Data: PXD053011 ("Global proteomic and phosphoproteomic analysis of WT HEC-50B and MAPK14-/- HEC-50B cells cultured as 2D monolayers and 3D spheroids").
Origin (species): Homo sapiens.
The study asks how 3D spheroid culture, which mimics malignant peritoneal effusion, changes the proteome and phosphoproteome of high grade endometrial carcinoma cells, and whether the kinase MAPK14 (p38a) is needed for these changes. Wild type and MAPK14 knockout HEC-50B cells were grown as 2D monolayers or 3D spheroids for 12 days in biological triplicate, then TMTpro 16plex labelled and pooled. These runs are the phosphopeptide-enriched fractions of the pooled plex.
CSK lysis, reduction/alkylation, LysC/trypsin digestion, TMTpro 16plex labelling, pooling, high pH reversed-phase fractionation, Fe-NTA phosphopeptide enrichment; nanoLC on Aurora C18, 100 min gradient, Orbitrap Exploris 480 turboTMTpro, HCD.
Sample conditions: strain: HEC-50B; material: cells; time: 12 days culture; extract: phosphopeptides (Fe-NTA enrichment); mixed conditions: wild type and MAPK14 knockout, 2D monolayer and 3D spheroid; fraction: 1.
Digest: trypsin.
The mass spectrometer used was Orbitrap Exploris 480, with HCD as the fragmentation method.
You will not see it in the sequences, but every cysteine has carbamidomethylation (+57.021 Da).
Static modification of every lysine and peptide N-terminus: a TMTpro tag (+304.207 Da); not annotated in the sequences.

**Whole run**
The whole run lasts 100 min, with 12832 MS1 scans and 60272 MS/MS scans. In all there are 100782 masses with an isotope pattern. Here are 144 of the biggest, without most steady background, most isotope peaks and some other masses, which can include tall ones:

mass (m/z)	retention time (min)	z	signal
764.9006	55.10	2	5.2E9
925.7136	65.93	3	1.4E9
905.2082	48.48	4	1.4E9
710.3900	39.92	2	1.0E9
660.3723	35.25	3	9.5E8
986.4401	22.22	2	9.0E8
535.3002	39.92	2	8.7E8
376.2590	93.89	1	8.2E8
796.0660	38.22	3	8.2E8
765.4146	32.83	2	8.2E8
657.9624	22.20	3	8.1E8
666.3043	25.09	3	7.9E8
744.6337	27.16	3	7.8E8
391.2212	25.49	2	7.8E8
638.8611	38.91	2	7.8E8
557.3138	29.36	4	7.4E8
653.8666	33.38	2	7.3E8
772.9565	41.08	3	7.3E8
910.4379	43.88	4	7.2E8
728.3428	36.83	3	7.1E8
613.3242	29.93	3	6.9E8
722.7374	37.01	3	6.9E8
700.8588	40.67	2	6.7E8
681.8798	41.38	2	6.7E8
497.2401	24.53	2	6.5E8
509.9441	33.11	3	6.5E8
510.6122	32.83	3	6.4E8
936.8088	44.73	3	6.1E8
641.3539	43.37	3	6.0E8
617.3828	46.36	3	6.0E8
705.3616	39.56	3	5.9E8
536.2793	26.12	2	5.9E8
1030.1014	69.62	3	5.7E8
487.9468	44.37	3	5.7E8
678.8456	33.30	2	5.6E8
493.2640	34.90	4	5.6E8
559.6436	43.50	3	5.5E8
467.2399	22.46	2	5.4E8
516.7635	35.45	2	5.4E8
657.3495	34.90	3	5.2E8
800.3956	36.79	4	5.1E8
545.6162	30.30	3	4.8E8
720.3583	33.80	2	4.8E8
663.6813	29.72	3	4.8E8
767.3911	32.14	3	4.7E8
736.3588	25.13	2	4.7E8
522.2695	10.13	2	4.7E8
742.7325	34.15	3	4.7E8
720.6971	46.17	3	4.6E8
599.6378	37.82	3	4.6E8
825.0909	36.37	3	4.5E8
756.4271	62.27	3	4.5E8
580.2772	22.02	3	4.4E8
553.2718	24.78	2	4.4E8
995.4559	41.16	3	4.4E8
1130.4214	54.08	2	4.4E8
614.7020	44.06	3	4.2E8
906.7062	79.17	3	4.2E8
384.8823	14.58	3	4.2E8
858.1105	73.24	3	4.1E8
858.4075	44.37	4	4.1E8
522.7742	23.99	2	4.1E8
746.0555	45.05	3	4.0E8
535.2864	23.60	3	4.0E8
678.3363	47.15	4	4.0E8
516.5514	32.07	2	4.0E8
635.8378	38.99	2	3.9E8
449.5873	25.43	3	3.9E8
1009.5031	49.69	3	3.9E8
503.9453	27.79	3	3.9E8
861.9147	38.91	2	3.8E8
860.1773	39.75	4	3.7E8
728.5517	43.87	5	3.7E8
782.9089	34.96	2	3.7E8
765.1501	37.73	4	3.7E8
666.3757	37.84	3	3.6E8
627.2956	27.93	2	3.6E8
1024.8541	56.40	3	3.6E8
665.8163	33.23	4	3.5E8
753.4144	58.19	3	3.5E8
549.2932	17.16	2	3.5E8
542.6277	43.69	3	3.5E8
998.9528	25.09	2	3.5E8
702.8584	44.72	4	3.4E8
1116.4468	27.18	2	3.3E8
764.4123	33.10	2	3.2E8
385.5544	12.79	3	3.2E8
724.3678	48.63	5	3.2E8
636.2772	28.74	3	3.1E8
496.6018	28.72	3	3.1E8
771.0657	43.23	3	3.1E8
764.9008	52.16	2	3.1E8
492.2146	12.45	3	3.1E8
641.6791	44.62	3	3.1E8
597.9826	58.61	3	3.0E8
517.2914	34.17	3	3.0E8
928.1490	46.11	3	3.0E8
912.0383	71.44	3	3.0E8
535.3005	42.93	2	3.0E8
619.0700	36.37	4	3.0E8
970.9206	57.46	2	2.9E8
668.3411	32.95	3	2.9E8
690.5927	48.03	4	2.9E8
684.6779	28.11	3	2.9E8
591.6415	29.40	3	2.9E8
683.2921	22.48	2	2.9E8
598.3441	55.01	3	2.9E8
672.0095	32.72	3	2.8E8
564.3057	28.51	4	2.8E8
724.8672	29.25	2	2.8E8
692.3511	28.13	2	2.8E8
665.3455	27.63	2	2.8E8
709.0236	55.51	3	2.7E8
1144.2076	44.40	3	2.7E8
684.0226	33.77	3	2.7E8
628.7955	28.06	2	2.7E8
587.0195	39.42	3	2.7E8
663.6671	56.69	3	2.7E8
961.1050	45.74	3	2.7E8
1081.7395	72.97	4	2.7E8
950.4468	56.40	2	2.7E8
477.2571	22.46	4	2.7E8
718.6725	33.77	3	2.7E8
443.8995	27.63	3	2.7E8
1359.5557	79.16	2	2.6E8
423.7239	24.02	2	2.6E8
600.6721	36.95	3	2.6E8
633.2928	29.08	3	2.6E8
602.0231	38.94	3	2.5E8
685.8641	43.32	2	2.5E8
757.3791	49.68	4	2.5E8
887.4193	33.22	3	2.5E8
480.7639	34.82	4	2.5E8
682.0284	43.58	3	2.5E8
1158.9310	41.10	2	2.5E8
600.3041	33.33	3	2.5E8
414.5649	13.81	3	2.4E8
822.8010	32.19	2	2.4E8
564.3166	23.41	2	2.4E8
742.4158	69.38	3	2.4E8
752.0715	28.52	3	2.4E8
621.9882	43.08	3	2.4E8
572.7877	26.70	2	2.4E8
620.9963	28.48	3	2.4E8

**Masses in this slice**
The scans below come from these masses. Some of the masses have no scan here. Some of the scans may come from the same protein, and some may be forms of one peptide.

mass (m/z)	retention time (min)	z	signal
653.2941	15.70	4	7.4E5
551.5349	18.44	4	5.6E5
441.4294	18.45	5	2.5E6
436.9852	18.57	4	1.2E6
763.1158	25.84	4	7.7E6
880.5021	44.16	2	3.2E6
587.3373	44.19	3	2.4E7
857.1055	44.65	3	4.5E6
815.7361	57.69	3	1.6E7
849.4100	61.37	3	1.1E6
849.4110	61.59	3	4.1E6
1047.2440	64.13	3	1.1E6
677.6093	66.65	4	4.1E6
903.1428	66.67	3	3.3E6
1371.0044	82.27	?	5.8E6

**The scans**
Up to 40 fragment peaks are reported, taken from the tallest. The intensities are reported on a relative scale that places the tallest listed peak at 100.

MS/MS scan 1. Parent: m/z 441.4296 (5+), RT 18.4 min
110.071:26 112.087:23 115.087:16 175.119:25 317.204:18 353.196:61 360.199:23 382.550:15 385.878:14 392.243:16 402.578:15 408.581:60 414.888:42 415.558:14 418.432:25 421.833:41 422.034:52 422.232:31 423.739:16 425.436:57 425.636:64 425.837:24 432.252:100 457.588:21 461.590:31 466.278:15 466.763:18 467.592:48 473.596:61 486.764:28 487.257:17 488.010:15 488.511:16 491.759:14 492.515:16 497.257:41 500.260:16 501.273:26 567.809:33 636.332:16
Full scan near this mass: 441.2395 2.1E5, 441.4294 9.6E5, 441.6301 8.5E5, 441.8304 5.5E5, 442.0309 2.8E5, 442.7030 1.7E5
What each peak is:
m/z 175.119: y1
m/z 360.199: y3
m/z 497.257: y4
m/z 432.252: y7^2+
m/z 353.196: b3^2+
m/z 636.332: y5-NH3
m/z 423.739: y7-NH3^2+
m/z 466.763: y8-H3PO4^2+
m/z 486.764: b5-NH3^2+
m/z 421.833: precursor-H3PO4^5+
m/z 110.071: Imm-H
m/z 112.087: Imm-R-NH3
m/z 422.034: precursor-H3PO4^5+ M+1
m/z 422.232: precursor-H3PO4^5+ M+2
Matches: {"ERDQRPSS(ph)PIRHQGR": "85%"}
Source protein: Zinc finger CCCH domain-containing protein 13 (ZC3H13, Q5T200)

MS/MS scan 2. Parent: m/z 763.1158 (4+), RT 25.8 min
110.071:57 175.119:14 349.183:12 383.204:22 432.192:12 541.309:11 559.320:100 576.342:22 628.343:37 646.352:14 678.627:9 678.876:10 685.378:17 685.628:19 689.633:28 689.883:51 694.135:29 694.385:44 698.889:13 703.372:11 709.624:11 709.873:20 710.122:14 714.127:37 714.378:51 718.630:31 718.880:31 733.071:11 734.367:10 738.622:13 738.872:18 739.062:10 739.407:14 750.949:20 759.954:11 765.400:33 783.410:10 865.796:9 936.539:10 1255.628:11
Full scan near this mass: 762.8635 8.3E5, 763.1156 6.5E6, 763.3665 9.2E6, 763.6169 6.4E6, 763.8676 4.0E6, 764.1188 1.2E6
What each peak is:
m/z 175.119: y1
m/z 349.183: y3
m/z 559.320: y5
m/z 432.192: y7^2+
m/z 576.342: b2
m/z 541.309: y5-H2O
m/z 628.343: y6-H3PO4
m/z 765.400: y7-H3PO4
m/z 383.204: y7-H3PO4^2+
m/z 1255.628: y12-H3PO4
m/z 738.622: precursor-H3PO4^4+
m/z 110.071: Imm-H
m/z 738.872: precursor-H3PO4^4+ M+1
Matches: {"RDKPRS(ph)TS(ph)PAGQHHS(ph)PISSR": "50%", "RDKPRST(ph)S(ph)PAGQHHS(ph)PISSR": "30%", "RDKPRS(ph)T(ph)SPAGQHHS(ph)PISSR": "5%"}
The fragments leave the site open.
Source protein: Zinc finger CCCH domain-containing protein 13 (ZC3H13, Q5T200)

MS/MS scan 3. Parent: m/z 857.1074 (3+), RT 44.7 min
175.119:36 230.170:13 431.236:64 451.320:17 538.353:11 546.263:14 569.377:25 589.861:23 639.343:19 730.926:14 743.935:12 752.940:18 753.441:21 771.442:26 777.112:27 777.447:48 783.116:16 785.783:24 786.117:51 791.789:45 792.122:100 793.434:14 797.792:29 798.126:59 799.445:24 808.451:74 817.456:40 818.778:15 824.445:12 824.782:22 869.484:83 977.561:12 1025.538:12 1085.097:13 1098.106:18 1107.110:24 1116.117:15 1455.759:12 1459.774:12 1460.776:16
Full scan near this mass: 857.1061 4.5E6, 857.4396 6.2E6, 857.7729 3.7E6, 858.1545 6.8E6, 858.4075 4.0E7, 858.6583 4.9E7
What each peak is:
m/z 175.119: y1
m/z 431.236: y3
m/z 546.263: y4
m/z 869.484: y7
m/z 1025.538: y9-H3PO4
m/z 589.861: b5-H3PO4^2+
m/z 1085.097: b14-H3PO4^2+
m/z 824.445: precursor-H3PO4^3+
m/z 824.782: precursor-H3PO4^3+ M+1
Matches: {"DRKTS(ph)AVSS(ph)PLLDQQR": "60%", "DRKT(ph)SAVSS(ph)PLLDQQR": "15%", "DRKTS(ph)AVS(ph)SPLLDQQR": "10%"}
The fragments leave the site open.
Source protein: Zinc finger CCCH domain-containing protein 13 (ZC3H13, Q5T200)

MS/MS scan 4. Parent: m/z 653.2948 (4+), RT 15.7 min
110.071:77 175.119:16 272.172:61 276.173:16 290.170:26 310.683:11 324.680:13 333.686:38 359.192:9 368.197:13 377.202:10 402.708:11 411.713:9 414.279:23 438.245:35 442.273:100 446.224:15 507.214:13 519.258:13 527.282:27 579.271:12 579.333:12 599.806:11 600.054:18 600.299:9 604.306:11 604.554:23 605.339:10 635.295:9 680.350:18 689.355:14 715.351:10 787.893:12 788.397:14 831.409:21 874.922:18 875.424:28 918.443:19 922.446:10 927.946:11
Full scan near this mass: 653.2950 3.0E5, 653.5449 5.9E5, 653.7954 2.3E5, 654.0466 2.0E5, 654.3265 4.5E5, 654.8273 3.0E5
What each peak is:
m/z 175.119: y1
m/z 272.172: y2
m/z 442.273: b1
m/z 579.333: b2
m/z 290.170: b2^2+
m/z 333.686: b3^2+
m/z 377.202: b4^2+
m/z 438.245: y4-H3PO4
m/z 689.355: y13-H3PO4^2+
m/z 324.680: b3-H2O^2+
m/z 368.197: b4-H2O^2+
m/z 411.713: b5-H3PO4^2+
m/z 519.258: b7-H3PO4^2+
m/z 414.279: a1
m/z 110.071: Imm-H
Matches: {"HHSSS(ph)SQSGSSIQRHSPS(ph)PR": "35%", "HHSS(ph)SSQSGSSIQRHSPS(ph)PR": "20%", "HHS(ph)SSSQSGSSIQRHSPS(ph)PR": "15%", "HHSSSSQSGSSIQRHS(ph)PS(ph)PR": "5%"}
The fragments leave the site open.
Source protein: Zinc finger CCCH domain-containing protein 13 (ZC3H13, Q5T200), if the peptide is right

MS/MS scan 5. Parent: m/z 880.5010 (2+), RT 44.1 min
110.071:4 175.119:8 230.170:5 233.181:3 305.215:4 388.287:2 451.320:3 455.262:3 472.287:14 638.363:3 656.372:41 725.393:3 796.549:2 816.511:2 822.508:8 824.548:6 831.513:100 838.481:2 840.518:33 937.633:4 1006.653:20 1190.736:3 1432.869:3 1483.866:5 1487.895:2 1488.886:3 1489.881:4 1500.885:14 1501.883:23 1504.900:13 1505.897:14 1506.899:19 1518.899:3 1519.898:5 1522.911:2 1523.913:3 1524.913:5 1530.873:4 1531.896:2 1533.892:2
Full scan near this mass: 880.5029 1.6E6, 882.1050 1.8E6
What each peak is:
m/z 175.119: y1
m/z 472.287: y4
m/z 656.372: y6
m/z 824.548: b2
m/z 937.633: b3
m/z 455.262: y4-NH3
m/z 638.363: y6-H2O
m/z 725.393: y7-H3PO4
m/z 838.481: y8-H3PO4
m/z 1006.653: b4-H3PO4
m/z 1190.736: b6-H3PO4
m/z 1487.895: b9-H3PO4
m/z 796.549: a2
m/z 831.513: precursor-H3PO4^2+
m/z 305.215: whole tag
m/z 1488.886: b9-H3PO4 M+1
m/z 1489.881: b9-H3PO4 M+2
Matches: {"SKLS(ph)PSPSLR": "99%"}
Source protein: Zinc finger CCCH domain-containing protein 13 (ZC3H13, Q5T200)

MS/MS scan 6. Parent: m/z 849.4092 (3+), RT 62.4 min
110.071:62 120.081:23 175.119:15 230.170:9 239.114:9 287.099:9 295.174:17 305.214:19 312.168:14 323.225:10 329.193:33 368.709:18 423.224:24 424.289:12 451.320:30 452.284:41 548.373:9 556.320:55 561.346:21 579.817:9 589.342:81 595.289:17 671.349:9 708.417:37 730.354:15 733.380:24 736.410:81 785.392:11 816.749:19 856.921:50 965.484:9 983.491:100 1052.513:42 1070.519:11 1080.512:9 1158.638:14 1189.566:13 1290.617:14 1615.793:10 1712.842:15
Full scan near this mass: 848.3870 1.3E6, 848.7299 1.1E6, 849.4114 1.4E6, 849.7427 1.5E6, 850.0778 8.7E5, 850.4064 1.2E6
What each peak is:
m/z 175.119: y1
m/z 329.193: y3
m/z 556.320: y5
m/z 671.349: y6
m/z 785.392: y7
m/z 983.491: y9
m/z 452.284: b1
m/z 589.342: b2
m/z 295.174: b2^2+
m/z 736.410: b3
m/z 368.709: b3^2+
m/z 579.817: b7^2+
m/z 312.168: y3-NH3
m/z 965.484: y9-H2O
m/z 1052.513: y10-H3PO4
m/z 1189.566: y11-H3PO4
m/z 595.289: y11-H3PO4^2+
m/z 1290.617: y12-H3PO4
m/z 1615.793: y15-H3PO4
m/z 1712.842: y16-H3PO4
m/z 856.921: y16-H3PO4^2+
m/z 733.380: b10-H3PO4^2+
m/z 424.289: a1
m/z 561.346: a2
m/z 708.417: a3
m/z 816.749: precursor-H3PO4^3+
m/z 239.114: internal TH
m/z 423.224: internal PPLD
m/z 110.071: Imm-H
m/z 120.081: Imm-F
m/z 305.214: whole tag
Matches: {"FHFPPLDTHS(ph)PTNDVQPGR": "99%"}
Source protein: ETS translocation variant 3 (ETV3, P41162)

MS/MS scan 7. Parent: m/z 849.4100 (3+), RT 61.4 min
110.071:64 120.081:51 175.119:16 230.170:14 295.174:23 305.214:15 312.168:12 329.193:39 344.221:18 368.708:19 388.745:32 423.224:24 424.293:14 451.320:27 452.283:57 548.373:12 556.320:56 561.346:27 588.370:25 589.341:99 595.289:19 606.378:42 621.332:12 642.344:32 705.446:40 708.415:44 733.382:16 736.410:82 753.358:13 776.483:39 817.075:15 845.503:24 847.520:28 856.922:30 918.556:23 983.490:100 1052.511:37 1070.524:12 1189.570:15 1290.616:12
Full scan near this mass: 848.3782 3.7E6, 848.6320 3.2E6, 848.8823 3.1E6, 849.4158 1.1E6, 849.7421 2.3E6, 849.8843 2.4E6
Same precursor as scan 6. The peaks in common include scan 6's b2, b2^2+, b3, b3^2+, y1, y3, y5 and y9.
What each peak is:
m/z 175.119: y1
m/z 329.193: y3
m/z 556.320: y5
m/z 983.490: y9
m/z 452.283: b1
m/z 589.341: b2
m/z 295.174: b2^2+
m/z 736.410: b3
m/z 368.708: b3^2+
m/z 312.168: y3-NH3
m/z 1052.511: y10-H3PO4
m/z 1189.570: y11-H3PO4
m/z 595.289: y11-H3PO4^2+
m/z 1290.616: y12-H3PO4
m/z 856.922: y16-H3PO4^2+
m/z 621.332: b8-H2O^2+
m/z 733.382: b10-H3PO4^2+
m/z 561.346: a2
m/z 708.415: a3
m/z 423.224: internal PPLD
m/z 110.071: Imm-H
m/z 120.081: Imm-F
m/z 305.214: whole tag
Matches: {"FHFPPLDTHS(ph)PTNDVQPGR": "95%"}
Source protein: ETS translocation variant 3 (ETV3, P41162)

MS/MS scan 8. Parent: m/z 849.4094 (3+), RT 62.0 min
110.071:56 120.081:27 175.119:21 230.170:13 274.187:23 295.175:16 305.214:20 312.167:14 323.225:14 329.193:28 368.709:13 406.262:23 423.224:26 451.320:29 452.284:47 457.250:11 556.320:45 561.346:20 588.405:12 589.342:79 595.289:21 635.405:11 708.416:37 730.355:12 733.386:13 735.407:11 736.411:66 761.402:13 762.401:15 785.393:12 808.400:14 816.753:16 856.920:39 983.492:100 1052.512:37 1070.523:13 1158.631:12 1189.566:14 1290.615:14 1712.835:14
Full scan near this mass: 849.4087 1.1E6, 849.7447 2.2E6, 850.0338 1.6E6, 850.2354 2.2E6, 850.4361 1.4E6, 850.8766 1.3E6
Same precursor as scan 6 and at about the same time. Shared peaks include scan 6's b2^2+, b3, b3^2+, y1, y3, y5, y7 and y9.
What each peak is:
m/z 175.119: y1
m/z 329.193: y3
m/z 457.250: y4
m/z 556.320: y5
m/z 785.393: y7
m/z 983.492: y9
m/z 452.284: b1
m/z 589.342: b2
m/z 295.175: b2^2+
m/z 736.411: b3
m/z 368.709: b3^2+
m/z 1158.631: b7
m/z 312.167: y3-NH3
m/z 1052.512: y10-H3PO4
m/z 1189.566: y11-H3PO4
m/z 595.289: y11-H3PO4^2+
m/z 1290.615: y12-H3PO4
m/z 808.400: y15-H3PO4^2+
m/z 1712.835: y16-H3PO4
m/z 856.920: y16-H3PO4^2+
m/z 733.386: b10-H3PO4^2+
m/z 561.346: a2
m/z 708.416: a3
m/z 816.753: precursor-H3PO4^3+
m/z 423.224: internal PPLD
m/z 110.071: Imm-H
m/z 120.081: Imm-F
m/z 305.214: whole tag
Matches: {"FHFPPLDTHS(ph)PTNDVQPGR": "99%"}
Source protein: ETS translocation variant 3 (ETV3, P41162)

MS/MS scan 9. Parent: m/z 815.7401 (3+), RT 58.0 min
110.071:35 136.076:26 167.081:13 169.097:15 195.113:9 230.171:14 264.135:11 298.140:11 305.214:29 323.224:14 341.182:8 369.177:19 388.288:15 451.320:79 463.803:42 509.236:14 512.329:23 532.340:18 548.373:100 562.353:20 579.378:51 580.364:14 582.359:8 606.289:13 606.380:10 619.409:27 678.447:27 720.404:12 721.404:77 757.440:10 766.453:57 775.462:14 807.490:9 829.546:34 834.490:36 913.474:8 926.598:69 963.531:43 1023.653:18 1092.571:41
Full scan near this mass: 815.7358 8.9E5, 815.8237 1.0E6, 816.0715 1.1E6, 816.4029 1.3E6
What each peak is:
m/z 451.320: y1
m/z 579.378: y2
m/z 678.447: y3
m/z 807.490: y4
m/z 606.380: b3
m/z 721.404: b4
m/z 834.490: b5
m/z 963.531: b6
m/z 1092.571: b7
m/z 562.353: y2-NH3
m/z 136.076: Imm-Y
m/z 305.214: whole tag
Matches: {"TSLDIEEYS(ph)DTEVQK": "55%", "TSLDIEEYSDT(ph)EVQK": "35%", "TSLDIEEY(ph)SDTEVQK": "10%"}
The fragments leave the site open.
Source protein: Thiopurine S-methyltransferase (TPMT, P51580)

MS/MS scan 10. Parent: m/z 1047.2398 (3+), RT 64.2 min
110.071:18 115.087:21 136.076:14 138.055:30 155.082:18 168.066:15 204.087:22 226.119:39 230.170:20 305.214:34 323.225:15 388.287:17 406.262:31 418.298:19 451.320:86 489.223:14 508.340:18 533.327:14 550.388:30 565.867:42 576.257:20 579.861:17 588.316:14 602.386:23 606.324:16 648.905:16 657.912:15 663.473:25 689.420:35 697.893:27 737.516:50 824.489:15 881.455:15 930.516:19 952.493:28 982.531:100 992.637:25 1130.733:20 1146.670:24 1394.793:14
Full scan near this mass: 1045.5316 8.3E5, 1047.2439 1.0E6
What each peak is:
m/z 451.320: y1
m/z 508.340: y2
m/z 1146.670: y8
m/z 824.489: y13^2+
m/z 737.516: b1
m/z 1130.733: b5-H3PO4
m/z 565.867: b5-H3PO4^2+
m/z 1394.793: b7-H3PO4
m/z 697.893: b7-H3PO4^2+
m/z 305.214: whole tag
Matches: {"KGPRT(ph)PS(ph)PPPPIPEDIALGK": "90%"}
Source protein: Zinc finger CCCH domain-containing protein 13 (ZC3H13, Q5T200)

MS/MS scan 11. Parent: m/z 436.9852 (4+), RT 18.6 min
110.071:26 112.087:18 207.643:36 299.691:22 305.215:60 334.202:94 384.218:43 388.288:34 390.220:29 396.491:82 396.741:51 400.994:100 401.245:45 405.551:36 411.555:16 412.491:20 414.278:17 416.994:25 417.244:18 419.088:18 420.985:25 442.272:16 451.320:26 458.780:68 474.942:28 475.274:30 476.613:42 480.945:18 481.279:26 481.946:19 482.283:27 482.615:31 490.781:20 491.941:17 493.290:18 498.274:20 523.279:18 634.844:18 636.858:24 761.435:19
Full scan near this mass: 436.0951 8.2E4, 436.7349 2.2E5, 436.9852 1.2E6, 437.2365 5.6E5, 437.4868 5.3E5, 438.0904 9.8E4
What each peak is:
m/z 451.320: y1
m/z 490.781: y5^2+
m/z 442.272: b1
m/z 299.691: b2^2+
m/z 458.780: y5-CH4SO^2+
m/z 334.202: b3-H3PO4^2+
m/z 414.278: a1
m/z 412.491: precursor-H3PO4^4+
m/z 420.985: precursor-CH4SO^4+
m/z 110.071: Imm-H
m/z 112.087: Imm-R-NH3
m/z 305.215: whole tag
Matches: {"HRS(ph)PM(ox)REK": "98%"}
Source protein: Zinc finger CCCH domain-containing protein 13 (ZC3H13, Q5T200)

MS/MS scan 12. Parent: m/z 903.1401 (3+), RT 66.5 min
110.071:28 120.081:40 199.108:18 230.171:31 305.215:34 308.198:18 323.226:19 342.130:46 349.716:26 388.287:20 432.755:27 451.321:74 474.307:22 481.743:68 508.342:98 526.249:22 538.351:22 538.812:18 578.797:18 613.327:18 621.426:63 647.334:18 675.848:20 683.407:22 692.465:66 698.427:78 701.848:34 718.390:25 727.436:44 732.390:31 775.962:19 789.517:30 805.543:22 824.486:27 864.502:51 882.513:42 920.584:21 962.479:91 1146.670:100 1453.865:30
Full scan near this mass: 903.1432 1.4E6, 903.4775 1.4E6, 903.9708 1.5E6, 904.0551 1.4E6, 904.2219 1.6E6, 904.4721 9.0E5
Against scan 10, this peptide measures about 432.30 Da lighter. The peaks in common include scan 10's y1, y2, y8 and y13^2+.
What each peak is:
m/z 451.321: y1
m/z 508.342: y2
m/z 621.426: y3
m/z 692.465: y4
m/z 805.543: y5
m/z 920.584: y6
m/z 1146.670: y8
m/z 1453.865: y11
m/z 727.436: y11^2+
m/z 775.962: y12^2+
m/z 824.486: y13^2+
m/z 308.198: b3^2+
m/z 698.427: b4-H3PO4
m/z 349.716: b4-H3PO4^2+
m/z 962.479: b6-H3PO4
m/z 481.743: b6-H3PO4^2+
m/z 578.797: b8-H3PO4^2+
m/z 675.848: b10-H3PO4^2+
m/z 732.390: b11-H3PO4^2+
m/z 342.130: internal PED
m/z 526.249: internal PEDIA
m/z 305.215: whole tag
Matches: {"GPRT(ph)PS(ph)PPPPIPEDIALGK": "99%"}
Source protein: Zinc finger CCCH domain-containing protein 13 (ZC3H13, Q5T200)

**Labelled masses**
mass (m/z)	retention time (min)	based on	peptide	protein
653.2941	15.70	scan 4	HHSSS(ph)SQSGSSIQRHSPS(ph)PR (only a guess)	ZC3H13, if the peptide is right
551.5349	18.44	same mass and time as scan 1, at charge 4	ERDQRPSS(ph)PIRHQGR	ZC3H13
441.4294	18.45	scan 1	ERDQRPSS(ph)PIRHQGR	ZC3H13
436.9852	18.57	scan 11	HRS(ph)PM(ox)REK	ZC3H13
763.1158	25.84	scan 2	RDKPRS(ph)TS(ph)PAGQHHS(ph)PISSR (site uncertain)	ZC3H13
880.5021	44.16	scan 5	SKLS(ph)PSPSLR	ZC3H13
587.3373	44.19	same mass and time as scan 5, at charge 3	SKLS(ph)PSPSLR	ZC3H13
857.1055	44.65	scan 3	DRKTS(ph)AVSS(ph)PLLDQQR (site uncertain)	ZC3H13
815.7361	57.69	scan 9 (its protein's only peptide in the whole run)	TSLDIEEYS(ph)DTEVQK (site uncertain)	TPMT (rests on one peptide)
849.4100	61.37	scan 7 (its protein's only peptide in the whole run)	FHFPPLDTHS(ph)PTNDVQPGR	ETV3 (rests on one peptide)
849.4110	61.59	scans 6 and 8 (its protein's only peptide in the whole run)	FHFPPLDTHS(ph)PTNDVQPGR	ETV3 (rests on one peptide)
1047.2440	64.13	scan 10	KGPRT(ph)PS(ph)PPPPIPEDIALGK	ZC3H13
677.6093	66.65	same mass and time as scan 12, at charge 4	GPRT(ph)PS(ph)PPPPIPEDIALGK	ZC3H13
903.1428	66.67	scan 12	GPRT(ph)PS(ph)PPPPIPEDIALGK	ZC3H13
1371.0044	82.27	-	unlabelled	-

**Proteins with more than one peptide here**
- Scans 1, 2, 3, 5, 10, 11 and 12: 7 peptides of Zinc finger CCCH domain-containing protein 13 (ZC3H13, Q5T200). These scans cover residues 204-213, 234-249, 259-278, 311-330, 391-398 and 636-650 of its 1668 residues. Scan 4 may belong here too.